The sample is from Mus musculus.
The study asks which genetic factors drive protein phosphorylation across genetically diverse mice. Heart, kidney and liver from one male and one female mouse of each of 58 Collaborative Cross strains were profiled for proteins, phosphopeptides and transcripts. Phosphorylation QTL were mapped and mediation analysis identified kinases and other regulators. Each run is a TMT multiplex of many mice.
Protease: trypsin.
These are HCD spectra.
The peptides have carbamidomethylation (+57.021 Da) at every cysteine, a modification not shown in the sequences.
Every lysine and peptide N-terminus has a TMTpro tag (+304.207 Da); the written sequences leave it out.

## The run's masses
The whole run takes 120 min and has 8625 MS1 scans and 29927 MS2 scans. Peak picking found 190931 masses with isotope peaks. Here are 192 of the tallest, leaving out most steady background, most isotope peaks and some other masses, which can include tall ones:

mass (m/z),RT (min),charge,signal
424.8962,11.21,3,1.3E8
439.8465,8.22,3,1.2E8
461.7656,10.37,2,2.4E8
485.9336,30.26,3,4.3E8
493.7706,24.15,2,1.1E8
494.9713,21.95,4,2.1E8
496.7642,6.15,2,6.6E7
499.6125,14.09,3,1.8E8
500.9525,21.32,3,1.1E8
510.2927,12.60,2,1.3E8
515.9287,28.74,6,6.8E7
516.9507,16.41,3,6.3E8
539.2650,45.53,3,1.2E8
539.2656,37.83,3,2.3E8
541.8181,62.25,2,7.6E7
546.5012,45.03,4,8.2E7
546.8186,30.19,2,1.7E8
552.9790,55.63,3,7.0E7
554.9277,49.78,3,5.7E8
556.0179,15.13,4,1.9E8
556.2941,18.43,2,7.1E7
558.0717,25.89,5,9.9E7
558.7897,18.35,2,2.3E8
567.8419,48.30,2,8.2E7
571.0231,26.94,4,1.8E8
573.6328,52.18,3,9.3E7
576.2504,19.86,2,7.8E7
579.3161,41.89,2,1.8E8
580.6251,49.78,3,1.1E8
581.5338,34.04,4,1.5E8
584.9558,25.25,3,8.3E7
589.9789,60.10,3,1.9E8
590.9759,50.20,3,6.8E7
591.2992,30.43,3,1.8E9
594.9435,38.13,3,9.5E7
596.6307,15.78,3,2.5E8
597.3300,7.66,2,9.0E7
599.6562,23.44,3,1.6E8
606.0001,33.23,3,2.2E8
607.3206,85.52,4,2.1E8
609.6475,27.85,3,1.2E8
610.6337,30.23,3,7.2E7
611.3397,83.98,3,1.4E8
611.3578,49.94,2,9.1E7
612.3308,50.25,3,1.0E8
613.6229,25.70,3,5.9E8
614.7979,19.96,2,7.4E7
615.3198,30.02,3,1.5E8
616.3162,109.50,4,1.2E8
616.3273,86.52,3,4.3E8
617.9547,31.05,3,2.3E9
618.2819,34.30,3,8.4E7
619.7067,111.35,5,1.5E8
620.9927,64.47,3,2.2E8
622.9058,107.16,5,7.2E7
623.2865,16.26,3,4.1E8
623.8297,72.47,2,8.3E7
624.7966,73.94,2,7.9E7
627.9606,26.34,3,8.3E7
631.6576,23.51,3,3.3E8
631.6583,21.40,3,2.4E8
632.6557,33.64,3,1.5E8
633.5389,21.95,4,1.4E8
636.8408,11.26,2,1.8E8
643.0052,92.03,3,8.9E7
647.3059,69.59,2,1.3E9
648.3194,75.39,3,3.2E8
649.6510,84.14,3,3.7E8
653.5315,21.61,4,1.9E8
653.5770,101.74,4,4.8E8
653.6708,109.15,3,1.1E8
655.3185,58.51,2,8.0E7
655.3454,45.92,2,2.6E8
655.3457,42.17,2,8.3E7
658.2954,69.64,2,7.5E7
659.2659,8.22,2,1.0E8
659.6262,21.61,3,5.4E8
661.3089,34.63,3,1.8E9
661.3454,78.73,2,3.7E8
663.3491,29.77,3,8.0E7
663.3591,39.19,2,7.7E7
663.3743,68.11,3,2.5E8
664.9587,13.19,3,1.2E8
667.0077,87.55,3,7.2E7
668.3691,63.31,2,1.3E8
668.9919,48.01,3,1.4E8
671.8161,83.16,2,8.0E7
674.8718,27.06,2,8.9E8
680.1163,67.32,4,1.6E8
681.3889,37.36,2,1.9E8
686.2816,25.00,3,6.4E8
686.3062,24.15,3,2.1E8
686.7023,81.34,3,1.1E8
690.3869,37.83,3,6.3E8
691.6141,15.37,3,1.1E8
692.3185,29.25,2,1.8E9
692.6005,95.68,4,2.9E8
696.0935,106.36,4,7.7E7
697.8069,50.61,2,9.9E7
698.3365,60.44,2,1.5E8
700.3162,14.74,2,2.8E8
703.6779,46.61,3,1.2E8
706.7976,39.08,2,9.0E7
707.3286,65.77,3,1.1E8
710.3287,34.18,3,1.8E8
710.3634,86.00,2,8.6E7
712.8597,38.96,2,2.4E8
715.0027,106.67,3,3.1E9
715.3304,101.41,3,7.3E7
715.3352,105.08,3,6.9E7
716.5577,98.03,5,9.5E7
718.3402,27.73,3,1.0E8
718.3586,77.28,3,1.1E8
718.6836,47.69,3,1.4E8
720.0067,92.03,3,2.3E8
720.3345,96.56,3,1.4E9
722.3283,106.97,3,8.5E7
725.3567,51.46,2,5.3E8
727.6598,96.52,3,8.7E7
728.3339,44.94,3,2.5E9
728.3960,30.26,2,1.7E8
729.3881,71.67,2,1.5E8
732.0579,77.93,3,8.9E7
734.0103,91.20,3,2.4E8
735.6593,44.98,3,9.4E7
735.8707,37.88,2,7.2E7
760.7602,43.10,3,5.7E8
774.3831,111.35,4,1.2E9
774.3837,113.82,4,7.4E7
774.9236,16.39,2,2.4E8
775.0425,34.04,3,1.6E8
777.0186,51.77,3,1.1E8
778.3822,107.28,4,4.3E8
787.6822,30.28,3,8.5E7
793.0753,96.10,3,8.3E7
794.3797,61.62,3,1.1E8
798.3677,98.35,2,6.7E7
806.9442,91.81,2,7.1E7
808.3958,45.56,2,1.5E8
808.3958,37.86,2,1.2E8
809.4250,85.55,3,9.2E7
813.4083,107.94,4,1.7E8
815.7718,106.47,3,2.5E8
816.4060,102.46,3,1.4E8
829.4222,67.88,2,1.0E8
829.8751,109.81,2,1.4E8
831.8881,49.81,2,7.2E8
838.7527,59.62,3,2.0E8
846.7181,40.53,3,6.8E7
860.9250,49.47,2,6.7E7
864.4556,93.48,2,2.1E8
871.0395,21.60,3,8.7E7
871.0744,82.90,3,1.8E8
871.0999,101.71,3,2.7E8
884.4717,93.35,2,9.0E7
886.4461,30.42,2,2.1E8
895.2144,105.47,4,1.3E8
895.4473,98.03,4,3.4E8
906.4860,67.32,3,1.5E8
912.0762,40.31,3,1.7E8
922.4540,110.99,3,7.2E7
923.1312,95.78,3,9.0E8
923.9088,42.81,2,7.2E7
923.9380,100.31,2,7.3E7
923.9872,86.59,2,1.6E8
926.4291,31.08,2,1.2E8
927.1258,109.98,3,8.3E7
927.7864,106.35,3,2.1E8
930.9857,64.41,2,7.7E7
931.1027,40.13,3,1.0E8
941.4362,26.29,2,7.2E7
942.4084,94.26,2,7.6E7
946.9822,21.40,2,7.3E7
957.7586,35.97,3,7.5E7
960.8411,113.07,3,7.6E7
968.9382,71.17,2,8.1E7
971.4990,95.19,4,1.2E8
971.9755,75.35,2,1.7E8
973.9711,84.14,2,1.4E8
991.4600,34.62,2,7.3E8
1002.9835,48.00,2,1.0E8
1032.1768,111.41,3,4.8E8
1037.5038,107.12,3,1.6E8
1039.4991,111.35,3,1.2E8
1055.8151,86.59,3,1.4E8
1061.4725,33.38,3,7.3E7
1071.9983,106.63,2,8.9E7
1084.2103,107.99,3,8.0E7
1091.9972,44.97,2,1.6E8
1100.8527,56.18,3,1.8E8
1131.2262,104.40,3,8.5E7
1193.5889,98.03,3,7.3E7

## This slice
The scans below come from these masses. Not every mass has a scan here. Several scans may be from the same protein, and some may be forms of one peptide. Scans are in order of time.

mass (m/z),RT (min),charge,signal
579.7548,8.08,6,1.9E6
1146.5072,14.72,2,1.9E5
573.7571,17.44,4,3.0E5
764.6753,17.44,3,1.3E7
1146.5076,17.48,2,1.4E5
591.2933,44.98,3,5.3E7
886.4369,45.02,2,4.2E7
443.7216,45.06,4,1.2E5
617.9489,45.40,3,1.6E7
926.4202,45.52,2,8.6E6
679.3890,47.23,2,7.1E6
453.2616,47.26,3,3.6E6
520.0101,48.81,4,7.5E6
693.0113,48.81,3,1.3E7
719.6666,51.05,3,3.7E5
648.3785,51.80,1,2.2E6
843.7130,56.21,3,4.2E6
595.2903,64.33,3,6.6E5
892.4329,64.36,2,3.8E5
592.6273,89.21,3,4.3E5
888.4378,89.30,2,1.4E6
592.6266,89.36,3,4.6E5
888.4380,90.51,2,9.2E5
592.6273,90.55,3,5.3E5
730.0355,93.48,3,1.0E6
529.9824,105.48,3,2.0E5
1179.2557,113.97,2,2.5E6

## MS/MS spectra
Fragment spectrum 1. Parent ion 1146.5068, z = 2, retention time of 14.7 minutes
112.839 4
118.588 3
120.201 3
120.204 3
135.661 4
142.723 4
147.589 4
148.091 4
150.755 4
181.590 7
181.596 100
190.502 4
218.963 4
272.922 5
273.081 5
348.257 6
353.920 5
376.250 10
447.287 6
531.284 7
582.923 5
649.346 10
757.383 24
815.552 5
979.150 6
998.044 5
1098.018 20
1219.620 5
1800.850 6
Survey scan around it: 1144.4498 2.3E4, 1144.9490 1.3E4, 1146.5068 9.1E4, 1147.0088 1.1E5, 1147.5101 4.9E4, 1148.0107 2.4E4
Interpreted peaks: 531.28 = y5, 757.38 = y7 +PE, 376.25 = b1 +A, 447.29 = b2 +A, 649.35 = b4 +SD, 348.26 = a1
Peptide call: AASDGQYENQS(+79.97)PEATSPR (favoured); alternatively AASDGQY(+79.97)ENQSPEATSPR (outside chance)
The site of the modification is ambiguous.

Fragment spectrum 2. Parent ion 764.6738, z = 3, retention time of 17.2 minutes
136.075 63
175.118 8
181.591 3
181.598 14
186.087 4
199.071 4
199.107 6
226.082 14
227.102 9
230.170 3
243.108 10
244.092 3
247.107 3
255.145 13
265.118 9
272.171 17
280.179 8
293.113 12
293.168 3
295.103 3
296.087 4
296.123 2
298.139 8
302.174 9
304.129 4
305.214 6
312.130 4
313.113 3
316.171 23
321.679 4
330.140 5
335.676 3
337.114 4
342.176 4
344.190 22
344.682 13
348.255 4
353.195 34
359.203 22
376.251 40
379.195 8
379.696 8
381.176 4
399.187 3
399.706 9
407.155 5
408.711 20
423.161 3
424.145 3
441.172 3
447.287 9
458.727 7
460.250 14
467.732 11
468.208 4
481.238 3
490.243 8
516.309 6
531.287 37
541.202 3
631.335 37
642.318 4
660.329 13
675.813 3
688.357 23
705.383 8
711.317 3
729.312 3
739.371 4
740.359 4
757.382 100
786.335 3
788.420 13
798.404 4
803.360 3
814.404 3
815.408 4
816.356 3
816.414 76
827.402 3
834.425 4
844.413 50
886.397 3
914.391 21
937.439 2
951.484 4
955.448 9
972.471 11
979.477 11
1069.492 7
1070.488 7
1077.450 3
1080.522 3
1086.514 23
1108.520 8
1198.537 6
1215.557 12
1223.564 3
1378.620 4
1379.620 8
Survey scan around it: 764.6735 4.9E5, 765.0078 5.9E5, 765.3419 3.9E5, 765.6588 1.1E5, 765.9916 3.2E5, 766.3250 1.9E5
Interpreted peaks: 175.12 = y1 +R, 272.17 = y2 +P, 359.20 = y3 +S, 460.25 = y4 +T, 531.29 = y5 +A, 660.33 = y6 +E, 757.38 = y7 +P, 379.20 = y7²⁺, 844.41 = y8 +S, 972.47 = y9 +Q, 1086.51 = y10 +N, 1215.56 = y11 +E, 1378.62 = y12 +Y, 376.25 = b1 +A, 447.29 = b2 +A, 729.31 = b4 +S(+79.97)D, 786.34 = b5 +G, 914.39 = b6 +Q, 1077.45 = b7 +Y, 255.15 = y2-NH3, 342.18 = y3-NH3, 642.32 = y6-H2O, 739.37 = y7-H2O, 740.36 = y7-NH3, 955.45 = y9-NH3, 1069.49 = y10-NH3, 1198.54 = y11-NH3, 516.31 = b3-H3PO4, 631.34 = b4-H3PO4, 688.36 = b5-H3PO4, 816.41 = b6-H3PO4, 979.48 = b7-H3PO4, 1108.52 = b8-H3PO4, 348.26 = a1, 886.40 = a6, 186.09 = int(GQ), 199.11 = int(PE-CO), 226.08 = int(EN-H2O), 227.10 = int(PE), 243.11 = int(NQ), 244.09 = int(EN), 265.12 = int(YE-CO), 293.11 = int(YE), 298.14 = int(PEA), 312.13 = int(NQS-H2O), 330.14 = int(NQS), 399.19 = int(PEAT), 407.16 = int(YEN), 136.08 = imm Y, 305.21 = whole tag, 1070.49 = y10-NH3 13C
Peptide call: AAS(+79.97)DGQYENQSPEATSPR (secure)

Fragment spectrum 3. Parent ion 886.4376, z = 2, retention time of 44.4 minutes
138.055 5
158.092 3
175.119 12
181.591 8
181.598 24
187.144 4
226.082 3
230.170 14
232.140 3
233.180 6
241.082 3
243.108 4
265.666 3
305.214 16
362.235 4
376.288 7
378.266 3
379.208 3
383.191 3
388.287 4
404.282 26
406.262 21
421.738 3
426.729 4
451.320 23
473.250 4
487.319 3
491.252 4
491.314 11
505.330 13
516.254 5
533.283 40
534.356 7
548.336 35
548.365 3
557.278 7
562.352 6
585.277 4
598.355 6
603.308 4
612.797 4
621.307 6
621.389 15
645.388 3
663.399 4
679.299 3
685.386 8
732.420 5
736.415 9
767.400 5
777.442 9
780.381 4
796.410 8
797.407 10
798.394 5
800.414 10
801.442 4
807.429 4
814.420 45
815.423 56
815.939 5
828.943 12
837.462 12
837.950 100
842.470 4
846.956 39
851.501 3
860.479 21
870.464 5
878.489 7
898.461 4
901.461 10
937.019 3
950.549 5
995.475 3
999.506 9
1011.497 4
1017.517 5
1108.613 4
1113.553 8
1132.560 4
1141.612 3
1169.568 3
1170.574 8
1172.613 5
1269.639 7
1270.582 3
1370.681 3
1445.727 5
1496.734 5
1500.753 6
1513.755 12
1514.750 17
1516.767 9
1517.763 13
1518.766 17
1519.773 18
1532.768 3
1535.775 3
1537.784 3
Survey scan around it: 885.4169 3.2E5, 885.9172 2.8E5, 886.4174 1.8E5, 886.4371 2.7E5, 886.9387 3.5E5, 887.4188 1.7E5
Interpreted peaks: 175.12 = y1 +R, 232.14 = y2 +G, 379.21 = y3 +F, 533.28 = y5 +PG, 814.42 = y8 +PPS, 406.26 = b1 +T, 505.33 = b2 +V, 562.35 = b3 +G, 663.40 = b4 +T, 777.44 = b5 +N, 158.09 = y1-NH3, 516.25 = y5-NH3, 796.41 = y8-H2O, 1011.50 = y10-H3PO4, 1169.57 = y12-H3PO4, 487.32 = b2-H2O, 645.39 = b4-H2O, 860.48 = b6-H3PO4, 1141.61 = b9-H3PO4, 378.27 = a1, 534.36 = a3, 305.21 = whole tag
Peptide call: TVGTNT(+79.97)PPSPGFGR (probable); alternatively TVGTNTPPS(+79.97)PGFGR (outside chance)
The site of the modification is ambiguous.

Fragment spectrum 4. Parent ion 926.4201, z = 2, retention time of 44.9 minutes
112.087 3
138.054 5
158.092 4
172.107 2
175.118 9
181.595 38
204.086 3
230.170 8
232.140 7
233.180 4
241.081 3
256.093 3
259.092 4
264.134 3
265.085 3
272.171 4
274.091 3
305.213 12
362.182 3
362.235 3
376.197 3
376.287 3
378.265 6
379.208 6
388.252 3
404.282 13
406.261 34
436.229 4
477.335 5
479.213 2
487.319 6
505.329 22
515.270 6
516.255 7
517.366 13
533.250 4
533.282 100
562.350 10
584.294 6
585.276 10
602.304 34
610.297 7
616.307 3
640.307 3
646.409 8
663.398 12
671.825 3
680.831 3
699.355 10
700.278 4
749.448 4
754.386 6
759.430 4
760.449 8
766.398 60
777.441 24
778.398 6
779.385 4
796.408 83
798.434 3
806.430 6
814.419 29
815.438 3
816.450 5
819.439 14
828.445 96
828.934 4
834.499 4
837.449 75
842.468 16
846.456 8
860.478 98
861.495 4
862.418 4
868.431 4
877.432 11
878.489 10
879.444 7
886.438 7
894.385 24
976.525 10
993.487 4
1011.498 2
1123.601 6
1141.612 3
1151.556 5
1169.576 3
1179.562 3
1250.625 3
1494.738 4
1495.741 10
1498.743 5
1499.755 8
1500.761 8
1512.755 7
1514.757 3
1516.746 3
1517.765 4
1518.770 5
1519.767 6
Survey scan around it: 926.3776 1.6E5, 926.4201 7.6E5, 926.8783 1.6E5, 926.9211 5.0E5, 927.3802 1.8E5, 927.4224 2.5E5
Compared with scan 3, this peptide measures about 79.97 Da heavier. Shared peaks include scan 3's b2, b3, b4, b5, y1, y2, y3 and y5. Shifted by that mass: scan 3's y8 to 894.39.
Interpreted peaks: 175.12 = y1 +R, 232.14 = y2 +G, 379.21 = y3 +F, 436.23 = y4 +G, 533.28 = y5 +P, 700.28 = y6 +S(+79.97), 894.39 = y8 +PP, 406.26 = b1 +T, 505.33 = b2 +V, 562.35 = b3 +G, 663.40 = b4 +T, 777.44 = b5 +N, 158.09 = y1-NH3, 362.18 = y3-NH3, 516.26 = y5-NH3, 602.30 = y6-H3PO4, 699.36 = y7-H3PO4, 796.41 = y8-H3PO4, 487.32 = b2-H2O, 759.43 = b5-H2O, 860.48 = b6-H3PO4, 378.27 = a1, 477.34 = a2, 749.45 = a5, 877.43 = precursor-H3PO4²⁺, 112.09 = imm R-NH3, 305.21 = whole tag
Peptide call: TVGTNT(+79.97)PPS(+79.97)PGFGR (secure)

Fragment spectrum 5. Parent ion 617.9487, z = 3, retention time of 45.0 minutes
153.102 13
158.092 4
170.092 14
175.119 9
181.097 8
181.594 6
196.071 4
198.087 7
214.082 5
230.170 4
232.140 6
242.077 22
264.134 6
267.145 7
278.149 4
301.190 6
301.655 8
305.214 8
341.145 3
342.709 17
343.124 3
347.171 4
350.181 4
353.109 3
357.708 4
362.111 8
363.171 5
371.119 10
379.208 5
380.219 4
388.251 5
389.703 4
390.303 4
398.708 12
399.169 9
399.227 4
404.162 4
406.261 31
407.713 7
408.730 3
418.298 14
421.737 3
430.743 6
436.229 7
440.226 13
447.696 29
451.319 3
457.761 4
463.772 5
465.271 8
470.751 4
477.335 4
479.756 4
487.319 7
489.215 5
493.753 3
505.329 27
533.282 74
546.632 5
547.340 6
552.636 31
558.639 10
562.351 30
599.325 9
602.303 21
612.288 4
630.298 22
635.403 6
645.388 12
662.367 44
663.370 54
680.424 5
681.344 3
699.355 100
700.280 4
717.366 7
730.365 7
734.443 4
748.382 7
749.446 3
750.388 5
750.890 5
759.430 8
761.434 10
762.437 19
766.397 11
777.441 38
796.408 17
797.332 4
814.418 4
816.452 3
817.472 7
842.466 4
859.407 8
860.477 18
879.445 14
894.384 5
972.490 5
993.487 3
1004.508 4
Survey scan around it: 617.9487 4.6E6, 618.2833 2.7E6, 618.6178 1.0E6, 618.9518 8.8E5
Same neutral mass as scan 4, in a different charge state and at about the same time. Shared peaks include that scan's b5, y1, y2, y3, y4, y5, y6 and y8.
Interpreted peaks: 175.12 = y1 +R, 232.14 = y2 +G, 379.21 = y3 +F, 436.23 = y4 +G, 533.28 = y5 +P, 267.15 = y5²⁺, 700.28 = y6 +S(+79.97), 797.33 = y7 +P, 399.17 = y7²⁺, 894.38 = y8 +P, 447.70 = y8²⁺, 406.26 = b1 +T, 505.33 = b2 +V, 562.35 = b3 +G, 777.44 = b5 +TN, 158.09 = y1-NH3, 181.59 = y3-NH3²⁺, 602.30 = y6-H3PO4, 301.66 = y6-H3PO4²⁺, 699.36 = y7-H3PO4, 350.18 = y7-H3PO4²⁺, 796.41 = y8-H3PO4, 398.71 = y8-H3PO4²⁺, 489.22 = y9-H3PO4²⁺, 487.32 = b2-H2O, 645.39 = b4-H2O, 759.43 = b5-H2O, 860.48 = b6-H3PO4, 477.34 = a2, 749.45 = a5, 362.11 = int(PPS(+79.97)), 305.21 = whole tag
Peptide call: TVGTNT(+79.97)PPS(+79.97)PGFGR (probable); alternatively TVGT(+79.97)NTPPS(+79.97)PGFGR (outside chance)
The site of the modification is ambiguous.

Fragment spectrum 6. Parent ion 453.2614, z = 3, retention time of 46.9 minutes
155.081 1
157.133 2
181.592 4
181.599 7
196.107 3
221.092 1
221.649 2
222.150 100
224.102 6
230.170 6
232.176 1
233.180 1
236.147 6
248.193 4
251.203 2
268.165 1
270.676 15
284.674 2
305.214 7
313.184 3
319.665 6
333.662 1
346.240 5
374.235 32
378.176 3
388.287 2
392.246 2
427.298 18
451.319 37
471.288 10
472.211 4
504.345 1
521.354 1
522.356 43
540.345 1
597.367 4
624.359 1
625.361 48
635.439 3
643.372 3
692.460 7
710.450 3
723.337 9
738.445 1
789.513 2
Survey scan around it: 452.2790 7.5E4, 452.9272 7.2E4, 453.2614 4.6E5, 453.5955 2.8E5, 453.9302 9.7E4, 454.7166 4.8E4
Interpreted peaks: 451.32 = y1 +K, 522.36 = y2 +A, 635.44 = y3 +L, 692.46 = y4 +G, 789.51 = y5 +P, 472.21 = b1 +S(+79.97), 723.34 = b4 +PPG, 504.35 = y2-H2O, 471.29 = b2-H3PO4, 625.36 = b4-H3PO4, 738.45 = b5-H3PO4, 268.17 = int(PGL), 305.21 = whole tag
Peptide call: S(+79.97)PPGLAK (secure)

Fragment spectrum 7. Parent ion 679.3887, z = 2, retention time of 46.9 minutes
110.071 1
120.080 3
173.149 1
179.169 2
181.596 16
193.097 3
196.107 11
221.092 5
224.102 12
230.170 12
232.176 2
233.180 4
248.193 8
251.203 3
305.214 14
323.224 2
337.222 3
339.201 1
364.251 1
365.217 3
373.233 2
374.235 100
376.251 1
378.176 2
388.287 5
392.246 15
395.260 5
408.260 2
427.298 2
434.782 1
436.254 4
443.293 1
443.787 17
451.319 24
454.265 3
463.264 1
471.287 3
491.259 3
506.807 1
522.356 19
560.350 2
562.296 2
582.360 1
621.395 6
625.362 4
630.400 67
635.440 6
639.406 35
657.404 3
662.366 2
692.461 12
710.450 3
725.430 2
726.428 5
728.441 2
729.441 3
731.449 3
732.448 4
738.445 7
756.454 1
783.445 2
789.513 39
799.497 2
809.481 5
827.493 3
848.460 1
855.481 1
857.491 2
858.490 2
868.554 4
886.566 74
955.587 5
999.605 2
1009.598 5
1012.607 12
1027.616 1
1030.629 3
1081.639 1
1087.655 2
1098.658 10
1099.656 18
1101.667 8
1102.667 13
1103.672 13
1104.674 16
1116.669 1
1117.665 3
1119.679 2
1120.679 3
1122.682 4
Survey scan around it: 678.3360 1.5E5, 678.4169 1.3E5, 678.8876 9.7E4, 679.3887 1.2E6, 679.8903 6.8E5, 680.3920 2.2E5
The same neutral mass as scan 6, in a different charge state and at about the same time. Recurring here: scan 6's y1, y2, y3, y4 and y5.
Interpreted peaks: 451.32 = y1 +K, 522.36 = y2 +A, 635.44 = y3 +L, 692.46 = y4 +G, 789.51 = y5 +P, 395.26 = y5²⁺, 886.57 = y6 +P, 443.79 = y6²⁺, 471.29 = b2-H3PO4, 625.36 = b4-H3PO4, 738.45 = b5-H3PO4, 809.48 = b6-H3PO4, 630.40 = precursor-H3PO4²⁺, 339.20 = int(PGLA), 365.22 = int(PPGL), 436.25 = int(PPGLA), 305.21 = whole tag
Peptide call: S(+79.97)PPGLAK (secure)

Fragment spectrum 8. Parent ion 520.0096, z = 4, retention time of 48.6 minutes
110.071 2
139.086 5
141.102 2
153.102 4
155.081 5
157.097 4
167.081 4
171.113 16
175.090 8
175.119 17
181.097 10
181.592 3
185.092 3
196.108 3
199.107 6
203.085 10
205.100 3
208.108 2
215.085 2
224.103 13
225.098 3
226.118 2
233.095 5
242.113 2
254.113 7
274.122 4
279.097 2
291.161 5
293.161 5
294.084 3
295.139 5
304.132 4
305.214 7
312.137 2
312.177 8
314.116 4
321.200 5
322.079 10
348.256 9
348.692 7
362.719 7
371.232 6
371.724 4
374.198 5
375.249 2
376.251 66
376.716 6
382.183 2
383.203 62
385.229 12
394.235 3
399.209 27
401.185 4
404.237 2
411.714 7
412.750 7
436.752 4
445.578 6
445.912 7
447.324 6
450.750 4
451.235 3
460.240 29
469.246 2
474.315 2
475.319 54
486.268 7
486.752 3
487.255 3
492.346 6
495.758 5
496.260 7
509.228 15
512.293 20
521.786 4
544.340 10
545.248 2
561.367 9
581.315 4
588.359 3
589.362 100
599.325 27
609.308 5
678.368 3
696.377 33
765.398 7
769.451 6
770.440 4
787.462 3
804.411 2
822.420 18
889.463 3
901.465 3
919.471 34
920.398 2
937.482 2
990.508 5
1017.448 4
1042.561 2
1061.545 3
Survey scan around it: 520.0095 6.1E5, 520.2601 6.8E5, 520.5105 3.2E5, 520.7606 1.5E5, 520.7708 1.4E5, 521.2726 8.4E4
Interpreted peaks: 175.12 = y1 +R, 312.18 = y2 +H, 399.21 = y3 +S, 512.29 = y4 +L, 599.33 = y5 +S, 696.38 = y6 +P, 348.69 = y6²⁺, 920.40 = y8 +GS(+79.97), 1017.45 = y9 +P, 509.23 = y9²⁺, 376.25 = b1 +A, 475.32 = b2 +V, 589.36 = b3 +N, 787.46 = b5 +PT, 382.18 = y3-NH3, 581.32 = y5-H2O, 291.16 = y5-H2O²⁺, 678.37 = y6-H2O, 765.40 = y7-H3PO4, 383.20 = y7-H3PO4²⁺, 822.42 = y8-H3PO4, 411.71 = y8-H3PO4²⁺, 919.47 = y9-H3PO4, 460.24 = y9-H3PO4²⁺, 990.51 = y10-H3PO4, 495.76 = y10-H3PO4²⁺, 1061.55 = y11-H3PO4, 769.45 = b5-H2O, 770.44 = b5-NH3, 1042.56 = b8-H2O, 348.26 = a1, 447.32 = a2, 561.37 = a3, 155.08 = int(PG), 157.10 = int(PS-CO), 167.08 = int(PS-H2O), 171.11 = int(PT-CO), 175.09 = int(MA-CO), 181.10 = int(PT-H2O), 185.09 = int(PS), 199.11 = int(PT), 203.09 = int(MA), 205.10 = int(TM-CO), 215.09 = int(TM-H2O), 225.10 = int(SH), 226.12 = int(APG), 233.10 = int(TM), 274.12 = int(MAA), 304.13 = int(TMA), 322.08 = int(PGS(+79.97)), 401.19 = int(PTMA), 110.07 = imm H, 305.21 = whole tag
Peptide call: AVNPTMAAPGS(+79.97)PSLSHR (secure)

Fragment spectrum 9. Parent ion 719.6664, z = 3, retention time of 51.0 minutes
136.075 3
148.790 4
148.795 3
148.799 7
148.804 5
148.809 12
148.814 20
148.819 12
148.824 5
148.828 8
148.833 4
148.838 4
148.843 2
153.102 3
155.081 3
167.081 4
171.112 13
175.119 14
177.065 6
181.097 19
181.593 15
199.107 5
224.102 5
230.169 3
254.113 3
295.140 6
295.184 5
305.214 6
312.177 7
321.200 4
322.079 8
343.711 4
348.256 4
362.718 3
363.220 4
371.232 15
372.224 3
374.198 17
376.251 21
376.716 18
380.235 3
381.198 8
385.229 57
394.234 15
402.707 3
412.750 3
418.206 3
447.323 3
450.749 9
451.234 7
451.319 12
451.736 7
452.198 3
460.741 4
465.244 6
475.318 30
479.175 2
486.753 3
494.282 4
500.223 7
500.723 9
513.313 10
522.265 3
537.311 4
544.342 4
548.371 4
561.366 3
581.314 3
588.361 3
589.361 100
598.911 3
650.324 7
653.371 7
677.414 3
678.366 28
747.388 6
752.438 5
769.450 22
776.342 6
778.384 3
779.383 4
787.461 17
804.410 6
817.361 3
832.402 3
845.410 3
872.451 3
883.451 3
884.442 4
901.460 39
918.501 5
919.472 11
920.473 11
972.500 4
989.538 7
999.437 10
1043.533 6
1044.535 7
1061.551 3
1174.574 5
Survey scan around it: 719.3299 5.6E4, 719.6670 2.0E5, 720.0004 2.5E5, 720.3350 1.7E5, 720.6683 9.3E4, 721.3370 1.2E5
Against scan 8, the neutral mass is about 79.97 Da heavier. Shared peaks include scan 8's b1, b2, b3, b5, y1 and y2. Shifted by that mass: scan 8's y3 to 479.18, y6 to 776.34.
Interpreted peaks: 175.12 = y1 +R, 312.18 = y2 +H, 479.18 = y3 +S(+79.97), 776.34 = y6 +PSL, 376.25 = b1 +A, 475.32 = b2 +V, 589.36 = b3 +N, 787.46 = b5 +PT, 918.50 = b6 +M, 989.54 = b7 +A, 381.20 = y3-H3PO4, 494.28 = y4-H3PO4, 581.31 = y5-H3PO4, 678.37 = y6-H3PO4, 999.44 = y9-H3PO4, 500.22 = y9-H3PO4²⁺, 769.45 = b5-H2O, 348.26 = a1, 447.32 = a2, 561.37 = a3, 322.08 = int(PGS(+79.97)), 305.21 = whole tag, 500.72 = y9-H3PO4²⁺ 13C
Peptide call: AVNPTMAAPGS(+79.97)PSLS(+79.97)HR (secure)

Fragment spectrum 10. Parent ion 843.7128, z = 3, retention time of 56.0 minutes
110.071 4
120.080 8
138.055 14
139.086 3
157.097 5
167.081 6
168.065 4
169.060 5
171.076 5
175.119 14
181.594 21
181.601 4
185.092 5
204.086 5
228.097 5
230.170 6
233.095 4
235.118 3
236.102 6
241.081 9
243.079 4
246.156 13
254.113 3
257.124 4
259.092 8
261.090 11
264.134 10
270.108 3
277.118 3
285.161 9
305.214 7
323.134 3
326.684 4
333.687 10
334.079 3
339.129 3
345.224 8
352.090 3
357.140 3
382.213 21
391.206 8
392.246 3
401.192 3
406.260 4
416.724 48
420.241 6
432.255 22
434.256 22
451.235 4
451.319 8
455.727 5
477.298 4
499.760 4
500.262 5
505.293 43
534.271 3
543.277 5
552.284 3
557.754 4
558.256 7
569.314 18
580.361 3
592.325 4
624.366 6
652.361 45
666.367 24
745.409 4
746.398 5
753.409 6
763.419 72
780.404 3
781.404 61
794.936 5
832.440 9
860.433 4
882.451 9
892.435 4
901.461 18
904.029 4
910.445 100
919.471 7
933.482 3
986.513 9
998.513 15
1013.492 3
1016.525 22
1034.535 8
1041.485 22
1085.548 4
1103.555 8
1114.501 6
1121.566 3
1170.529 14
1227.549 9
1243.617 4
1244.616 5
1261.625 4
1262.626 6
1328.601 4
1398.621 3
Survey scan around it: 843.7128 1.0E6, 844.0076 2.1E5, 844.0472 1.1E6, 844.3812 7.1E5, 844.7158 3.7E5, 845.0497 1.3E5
Interpreted peaks: 175.12 = y1 +R, 246.16 = y2 +A, 345.22 = y3 +V, 432.26 = y4 +S, 569.31 = y5 +H, 285.16 = y5²⁺, 666.37 = y6 +P, 333.69 = y6²⁺, 763.42 = y7 +P, 382.21 = y7²⁺, 1114.50 = y10 +PSS(+79.97), 557.75 = y10²⁺, 434.26 = b1 +E, 505.29 = b2 +A, 652.36 = b3 +F, 781.40 = b4 +E, 910.45 = b5 +E, 1041.49 = b6 +M, 1170.53 = b7 +E, 1227.55 = b8 +G, 1328.60 = b9 +T, 552.28 = y5-NH3, 745.41 = y7-H2O, 746.40 = y7-NH3, 832.44 = y8-H3PO4, 416.72 = y8-H3PO4²⁺, 919.47 = y9-H3PO4, 1016.53 = y10-H3PO4, 1103.56 = y11-H3PO4, 1261.63 = y13-H3PO4, 892.44 = b5-H2O, 406.26 = a1, 477.30 = a2, 624.37 = a3, 753.41 = a4, 882.45 = a5, 1013.49 = a6, 157.10 = int(SP-CO), 167.08 = int(SP-H2O), 185.09 = int(SP), 233.10 = int(EM-CO), 235.12 = int(PH), 241.08 = int(EE-H2O), 243.08 = int(EM-H2O), 259.09 = int(EE), 261.09 = int(EM), 277.12 = int(FE), 334.08 = int(PSS(+79.97)-H2O), 352.09 = int(PSS(+79.97)), 110.07 = imm H, 120.08 = imm F, 305.21 = whole tag, 1262.63 = y13-H3PO4 13C
Peptide call: EAFEEMEGTSPSS(+79.97)PPHSVAR (secure)

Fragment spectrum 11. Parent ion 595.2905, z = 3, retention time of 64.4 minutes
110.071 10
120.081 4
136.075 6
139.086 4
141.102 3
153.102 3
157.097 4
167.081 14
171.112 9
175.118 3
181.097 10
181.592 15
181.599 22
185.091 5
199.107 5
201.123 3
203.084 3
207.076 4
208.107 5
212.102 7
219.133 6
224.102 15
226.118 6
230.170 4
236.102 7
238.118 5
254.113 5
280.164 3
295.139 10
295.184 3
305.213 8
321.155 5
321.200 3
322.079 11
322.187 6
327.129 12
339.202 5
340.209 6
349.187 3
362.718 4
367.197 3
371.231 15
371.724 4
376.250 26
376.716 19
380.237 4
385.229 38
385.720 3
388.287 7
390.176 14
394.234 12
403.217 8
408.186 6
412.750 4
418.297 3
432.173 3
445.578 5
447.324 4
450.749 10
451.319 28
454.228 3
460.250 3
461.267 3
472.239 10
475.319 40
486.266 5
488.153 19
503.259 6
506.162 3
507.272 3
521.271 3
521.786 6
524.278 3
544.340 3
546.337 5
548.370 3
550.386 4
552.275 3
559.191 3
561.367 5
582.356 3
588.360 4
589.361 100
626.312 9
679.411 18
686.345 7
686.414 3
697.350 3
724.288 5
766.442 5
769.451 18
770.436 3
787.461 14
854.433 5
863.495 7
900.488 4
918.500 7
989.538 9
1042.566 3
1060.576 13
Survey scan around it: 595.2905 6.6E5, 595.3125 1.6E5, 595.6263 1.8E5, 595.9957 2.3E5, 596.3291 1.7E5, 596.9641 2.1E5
Against scan 8, this peptide measures about 293.16 Da lighter. Shared peaks include that scan's b1, b2, b3 and b5. Shifted by that mass: that scan's y4 to 219.13 (y2 here), y6 to 403.22 (y4 here), y9 to 724.29 (y7 here).
Interpreted peaks: 219.13 = y2 +LS, 403.22 = y4 +PS, 724.29 = y7 +PGS(+79.97), 376.25 = b1 +A, 475.32 = b2 +V, 589.36 = b3 +N, 686.41 = b4 +P, 787.46 = b5 +T, 918.50 = b6 +M, 989.54 = b7 +A, 1060.58 = b8 +A, 201.12 = y2-H2O, 472.24 = y5-H3PO4, 626.31 = y7-H3PO4, 697.35 = y8-H3PO4, 769.45 = b5-H2O, 770.44 = b5-NH3, 900.49 = b6-H2O, 1042.57 = b8-H2O, 447.32 = a2, 561.37 = a3, 226.12 = int(APG), 322.08 = int(PGS(+79.97)), 506.16 = int(PGS(+79.97)PS), 305.21 = whole tag
Peptide call: AVNPTMAAPGS(+79.97)PSLS (secure)

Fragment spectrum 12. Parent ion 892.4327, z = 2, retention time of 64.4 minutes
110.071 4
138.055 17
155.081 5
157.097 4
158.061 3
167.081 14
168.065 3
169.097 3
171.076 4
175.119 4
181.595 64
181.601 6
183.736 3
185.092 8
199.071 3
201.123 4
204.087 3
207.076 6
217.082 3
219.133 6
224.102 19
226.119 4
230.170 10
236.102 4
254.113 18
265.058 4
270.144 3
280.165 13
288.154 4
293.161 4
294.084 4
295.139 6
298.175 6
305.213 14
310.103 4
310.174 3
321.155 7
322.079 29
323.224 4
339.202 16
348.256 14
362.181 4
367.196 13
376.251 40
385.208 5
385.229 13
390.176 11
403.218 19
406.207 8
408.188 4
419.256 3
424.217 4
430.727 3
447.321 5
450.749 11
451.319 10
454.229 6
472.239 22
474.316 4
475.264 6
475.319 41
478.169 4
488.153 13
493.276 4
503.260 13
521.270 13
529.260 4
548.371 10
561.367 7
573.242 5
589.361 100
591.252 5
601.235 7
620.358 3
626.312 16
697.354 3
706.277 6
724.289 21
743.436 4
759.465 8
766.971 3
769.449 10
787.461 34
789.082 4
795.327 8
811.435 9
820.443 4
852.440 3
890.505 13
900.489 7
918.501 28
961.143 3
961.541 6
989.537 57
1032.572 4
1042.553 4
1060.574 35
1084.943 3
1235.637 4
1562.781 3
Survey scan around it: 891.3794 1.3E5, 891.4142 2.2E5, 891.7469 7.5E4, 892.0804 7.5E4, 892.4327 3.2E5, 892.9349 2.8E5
Same neutral mass as scan 11, in a different charge state and at about the same time. Shared peaks include that scan's b3, b5, b6, b7, b8, y2, y4 and y7.
Interpreted peaks: 219.13 = y2 +LS, 403.22 = y4 +PS, 724.29 = y7 +PGS(+79.97), 795.33 = y8 +A, 376.25 = b1 +A, 475.32 = b2 +V, 589.36 = b3 +N, 787.46 = b5 +PT, 918.50 = b6 +M, 989.54 = b7 +A, 1060.57 = b8 +A, 201.12 = y2-H2O, 288.15 = y3-H2O, 385.21 = y4-H2O, 472.24 = y5-H3PO4, 529.26 = y6-H3PO4, 626.31 = y7-H3PO4, 706.28 = y7-H2O, 697.35 = y8-H3PO4, 769.45 = b5-H2O, 900.49 = b6-H2O, 348.26 = a1, 447.32 = a2, 561.37 = a3, 759.47 = a5, 890.51 = a6, 961.54 = a7, 155.08 = int(PG), 157.10 = int(PS-CO), 167.08 = int(PS-H2O), 169.10 = int(AP), 185.09 = int(PS), 226.12 = int(APG), 265.06 = int(S(+79.97)P), 280.17 = int(PSL-H2O), 298.18 = int(PSL), 322.08 = int(PGS(+79.97)), 305.21 = whole tag
Peptide call: AVNPTMAAPGS(+79.97)PSLS (secure)

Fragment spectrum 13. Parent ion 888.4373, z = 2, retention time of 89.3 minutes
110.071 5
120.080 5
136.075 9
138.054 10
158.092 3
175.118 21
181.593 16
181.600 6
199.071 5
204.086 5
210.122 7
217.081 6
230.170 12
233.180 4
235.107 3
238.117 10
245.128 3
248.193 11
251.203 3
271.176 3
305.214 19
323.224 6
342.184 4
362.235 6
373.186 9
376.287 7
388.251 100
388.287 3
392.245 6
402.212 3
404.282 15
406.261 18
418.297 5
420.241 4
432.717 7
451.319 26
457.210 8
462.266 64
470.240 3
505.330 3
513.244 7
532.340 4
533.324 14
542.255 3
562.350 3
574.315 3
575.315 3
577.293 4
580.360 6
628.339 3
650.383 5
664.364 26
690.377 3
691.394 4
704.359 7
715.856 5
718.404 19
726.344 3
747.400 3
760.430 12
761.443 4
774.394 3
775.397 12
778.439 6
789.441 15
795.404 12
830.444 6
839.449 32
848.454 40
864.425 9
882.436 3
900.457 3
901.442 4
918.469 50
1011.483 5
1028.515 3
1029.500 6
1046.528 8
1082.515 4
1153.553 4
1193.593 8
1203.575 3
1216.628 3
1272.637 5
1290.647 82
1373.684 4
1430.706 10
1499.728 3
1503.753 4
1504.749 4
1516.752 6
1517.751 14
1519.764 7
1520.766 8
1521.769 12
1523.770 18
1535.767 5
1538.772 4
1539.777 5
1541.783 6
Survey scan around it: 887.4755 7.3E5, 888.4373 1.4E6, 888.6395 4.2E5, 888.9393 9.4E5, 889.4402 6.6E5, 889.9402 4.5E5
Interpreted peaks: 175.12 = y1 +R, 462.27 = y4 +SSI, 577.29 = y5 +D, 690.38 = y6 +L, 918.47 = y8 +PM, 1046.53 = y9 +Q, 1193.59 = y10 +F, 1290.65 = y11 +P, 158.09 = y1-NH3, 271.18 = y2-NH3, 900.46 = y8-H2O, 901.44 = y8-NH3, 1028.52 = y9-H2O, 1029.50 = y9-NH3, 1272.64 = y11-H2O, 760.43 = b4-H3PO4, 1216.63 = b8-H3PO4, 839.45 = precursor-H3PO4²⁺, 342.18 = int(PML), 373.19 = int(PFQ), 457.21 = int(PMLD), 470.24 = int(PFQP), 120.08 = imm F, 305.21 = whole tag
Peptide call: T(+79.97)PFQPMLDSSIR (secure)

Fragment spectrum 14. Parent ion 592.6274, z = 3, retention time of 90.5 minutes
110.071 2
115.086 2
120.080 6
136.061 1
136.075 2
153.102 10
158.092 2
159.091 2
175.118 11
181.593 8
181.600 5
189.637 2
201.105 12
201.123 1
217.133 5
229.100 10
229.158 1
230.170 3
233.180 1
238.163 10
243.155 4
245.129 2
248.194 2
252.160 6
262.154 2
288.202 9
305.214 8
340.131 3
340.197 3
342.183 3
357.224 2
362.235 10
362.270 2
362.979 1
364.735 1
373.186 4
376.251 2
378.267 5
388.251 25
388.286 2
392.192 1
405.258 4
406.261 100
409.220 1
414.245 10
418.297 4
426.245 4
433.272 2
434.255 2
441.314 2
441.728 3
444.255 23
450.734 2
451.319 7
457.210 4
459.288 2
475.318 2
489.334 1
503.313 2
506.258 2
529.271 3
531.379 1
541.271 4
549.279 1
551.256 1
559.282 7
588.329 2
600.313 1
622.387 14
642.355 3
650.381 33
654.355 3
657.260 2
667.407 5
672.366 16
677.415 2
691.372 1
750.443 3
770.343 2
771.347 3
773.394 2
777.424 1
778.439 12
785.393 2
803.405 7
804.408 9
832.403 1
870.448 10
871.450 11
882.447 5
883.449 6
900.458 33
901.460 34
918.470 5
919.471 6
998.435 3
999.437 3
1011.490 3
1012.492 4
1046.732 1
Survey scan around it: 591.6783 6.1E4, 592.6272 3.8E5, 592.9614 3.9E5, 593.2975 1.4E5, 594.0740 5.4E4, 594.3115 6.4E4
Interpreted peaks: 175.12 = y1 +R, 288.20 = y2 +I, 657.26 = y5 +DSS(+79.97), 770.34 = y6 +L, 998.44 = y8 +PM, 406.26 = b1 +T, 503.31 = b2 +P, 650.38 = b3 +F, 778.44 = b4 +Q, 158.09 = y1-NH3, 357.22 = y3-H3PO4, 444.26 = y4-H3PO4, 559.28 = y5-H3PO4, 672.37 = y6-H3PO4, 803.41 = y7-H3PO4, 900.46 = y8-H3PO4, 450.73 = y8-H3PO4²⁺, 378.27 = a1, 475.32 = a2, 622.39 = a3, 750.44 = a4, 201.11 = int(PM-CO), 217.13 = int(PF-CO), 229.10 = int(PM), 245.13 = int(PF), 342.18 = int(PML), 373.19 = int(PFQ), 457.21 = int(PMLD), 120.08 = imm F, 305.21 = whole tag, 901.46 = y8-H3PO4 13C, 999.44 = y8 13C
Peptide call: TPFQPMLDSS(+79.97)IR (probable); alternatively TPFQPMLDS(+79.97)SIR (outside chance)
The site of the modification is ambiguous.

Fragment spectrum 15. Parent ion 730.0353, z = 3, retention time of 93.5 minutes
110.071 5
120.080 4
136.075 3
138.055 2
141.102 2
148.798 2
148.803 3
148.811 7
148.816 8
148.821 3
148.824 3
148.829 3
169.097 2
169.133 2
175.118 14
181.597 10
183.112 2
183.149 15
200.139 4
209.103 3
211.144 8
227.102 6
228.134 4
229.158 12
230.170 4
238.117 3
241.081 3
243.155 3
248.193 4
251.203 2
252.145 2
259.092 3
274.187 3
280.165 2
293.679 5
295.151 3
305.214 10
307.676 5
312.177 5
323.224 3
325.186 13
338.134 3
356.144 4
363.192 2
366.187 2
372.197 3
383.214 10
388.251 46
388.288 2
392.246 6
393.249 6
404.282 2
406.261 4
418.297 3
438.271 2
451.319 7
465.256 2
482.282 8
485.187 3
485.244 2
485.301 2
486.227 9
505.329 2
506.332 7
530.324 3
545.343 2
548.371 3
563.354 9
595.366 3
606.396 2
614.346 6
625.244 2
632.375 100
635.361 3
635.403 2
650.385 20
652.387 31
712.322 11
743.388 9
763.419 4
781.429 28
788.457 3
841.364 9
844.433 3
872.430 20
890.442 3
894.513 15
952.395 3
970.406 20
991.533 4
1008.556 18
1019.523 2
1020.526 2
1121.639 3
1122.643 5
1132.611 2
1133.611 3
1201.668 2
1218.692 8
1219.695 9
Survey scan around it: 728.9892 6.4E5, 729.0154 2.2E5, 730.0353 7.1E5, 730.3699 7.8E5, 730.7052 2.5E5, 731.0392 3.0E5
Interpreted peaks: 175.12 = y1 +R, 312.18 = y2 +H, 383.21 = y3 +A, 482.28 = y4 +V, 595.37 = y5 +L, 652.39 = y6 +G, 781.43 = y7 +E, 894.51 = y8 +L, 1008.56 = y9 +N, 1121.64 = y10 +L, 1218.69 = y11 +P, 486.23 = b1 +T(+79.97), 712.32 = b3 +PE, 841.36 = b4 +E, 970.41 = b5 +E, 295.15 = y2-NH3, 366.19 = y3-NH3, 465.26 = y4-NH3, 635.36 = y6-NH3, 763.42 = y7-H2O, 991.53 = y9-NH3, 1201.67 = y11-NH3, 485.30 = b2-H3PO4, 614.35 = b3-H3PO4, 743.39 = b4-H3PO4, 872.43 = b5-H3PO4, 952.40 = b5-H2O, 325.19 = int(PLN), 338.13 = int(PEE-H2O), 356.14 = int(PEE), 438.27 = int(PLNL), 485.19 = int(PEEE), 110.07 = imm H, 305.21 = whole tag, 1219.70 = y11 13C
Peptide call: T(+79.97)PEEEPLNLEGLVAHR (secure)

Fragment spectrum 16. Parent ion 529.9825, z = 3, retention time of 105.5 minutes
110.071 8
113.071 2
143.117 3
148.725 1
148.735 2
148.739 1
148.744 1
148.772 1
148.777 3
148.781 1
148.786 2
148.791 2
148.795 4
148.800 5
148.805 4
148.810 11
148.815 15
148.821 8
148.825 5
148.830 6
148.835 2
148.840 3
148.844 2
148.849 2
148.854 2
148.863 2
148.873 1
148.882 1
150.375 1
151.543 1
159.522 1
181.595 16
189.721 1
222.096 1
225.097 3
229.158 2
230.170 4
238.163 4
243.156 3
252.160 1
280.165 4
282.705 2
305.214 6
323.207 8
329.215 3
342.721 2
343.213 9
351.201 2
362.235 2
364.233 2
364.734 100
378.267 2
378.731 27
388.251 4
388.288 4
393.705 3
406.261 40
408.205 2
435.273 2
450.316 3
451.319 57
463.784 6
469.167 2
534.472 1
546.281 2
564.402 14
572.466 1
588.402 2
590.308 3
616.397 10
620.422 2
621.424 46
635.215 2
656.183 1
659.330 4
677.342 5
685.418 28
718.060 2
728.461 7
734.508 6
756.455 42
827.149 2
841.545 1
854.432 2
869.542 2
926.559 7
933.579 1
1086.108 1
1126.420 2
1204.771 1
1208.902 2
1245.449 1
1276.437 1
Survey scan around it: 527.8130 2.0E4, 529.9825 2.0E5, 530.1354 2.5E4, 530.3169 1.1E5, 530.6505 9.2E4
Interpreted peaks: 451.32 = y1 +K, 564.40 = y2 +L, 282.71 = y2²⁺, 621.42 = y3 +G, 734.51 = y4 +L, 406.26 = b1 +T, 616.40 = b3 +PL, 854.43 = b5 +S(+79.97)A, 685.42 = b4-H3PO4, 756.46 = b5-H3PO4, 869.54 = b6-H3PO4, 926.56 = b7-H3PO4, 378.27 = a1, 588.40 = a3, 305.21 = whole tag
Peptide call: TPLS(+79.97)ALGLK (secure)

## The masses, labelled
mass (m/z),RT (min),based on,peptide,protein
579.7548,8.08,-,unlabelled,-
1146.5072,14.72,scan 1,AASDGQYENQS(+79.97)PEATSPR (site uncertain),Tns1
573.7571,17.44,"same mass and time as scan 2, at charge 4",AAS(+79.97)DGQYENQSPEATSPR,Tns1
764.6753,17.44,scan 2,AAS(+79.97)DGQYENQSPEATSPR,Tns1
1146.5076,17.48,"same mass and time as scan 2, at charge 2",AAS(+79.97)DGQYENQSPEATSPR,Tns1
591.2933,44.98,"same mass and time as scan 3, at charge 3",TVGTNT(+79.97)PPSPGFGR (site uncertain),Tns1
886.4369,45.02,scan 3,TVGTNT(+79.97)PPSPGFGR (site uncertain),Tns1
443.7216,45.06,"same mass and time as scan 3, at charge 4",TVGTNT(+79.97)PPSPGFGR (site uncertain),Tns1
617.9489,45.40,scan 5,TVGTNT(+79.97)PPS(+79.97)PGFGR (site uncertain),Tns1
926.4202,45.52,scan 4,TVGTNT(+79.97)PPS(+79.97)PGFGR,Tns1
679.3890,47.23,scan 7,S(+79.97)PPGLAK,Tns1
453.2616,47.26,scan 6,S(+79.97)PPGLAK,Tns1
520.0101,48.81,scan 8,AVNPTMAAPGS(+79.97)PSLSHR,Tns1
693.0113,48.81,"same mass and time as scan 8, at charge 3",AVNPTMAAPGS(+79.97)PSLSHR,Tns1
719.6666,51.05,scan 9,AVNPTMAAPGS(+79.97)PSLS(+79.97)HR,Tns1
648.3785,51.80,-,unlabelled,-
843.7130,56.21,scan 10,EAFEEMEGTSPSS(+79.97)PPHSVAR,Tns1
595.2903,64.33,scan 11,AVNPTMAAPGS(+79.97)PSLS,Tns1
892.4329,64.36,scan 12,AVNPTMAAPGS(+79.97)PSLS,Tns1
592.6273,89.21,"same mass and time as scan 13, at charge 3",T(+79.97)PFQPMLDSSIR,Tns1
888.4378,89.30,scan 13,T(+79.97)PFQPMLDSSIR,Tns1
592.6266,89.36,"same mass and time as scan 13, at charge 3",T(+79.97)PFQPMLDSSIR,Tns1
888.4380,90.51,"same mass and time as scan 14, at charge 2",TPFQPMLDSS(+79.97)IR (site uncertain),Tns1
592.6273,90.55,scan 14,TPFQPMLDSS(+79.97)IR (site uncertain),Tns1
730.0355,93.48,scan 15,T(+79.97)PEEEPLNLEGLVAHR,Tns1
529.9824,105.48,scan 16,TPLS(+79.97)ALGLK,Tns1
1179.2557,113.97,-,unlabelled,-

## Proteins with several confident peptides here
- Scans 1, 2, 3, 4, 5, 6, 7, 8, 9, 10, 11, 12, 13, 14, 15 and 16: 9 peptides of Tensin-1 (Tns1, E9Q0S6). These scans cover residues 1015-1030, 1052-1069, 1106-1141, 1260-1271, 1338-1351 and 1353-1369 of its 1888 residues.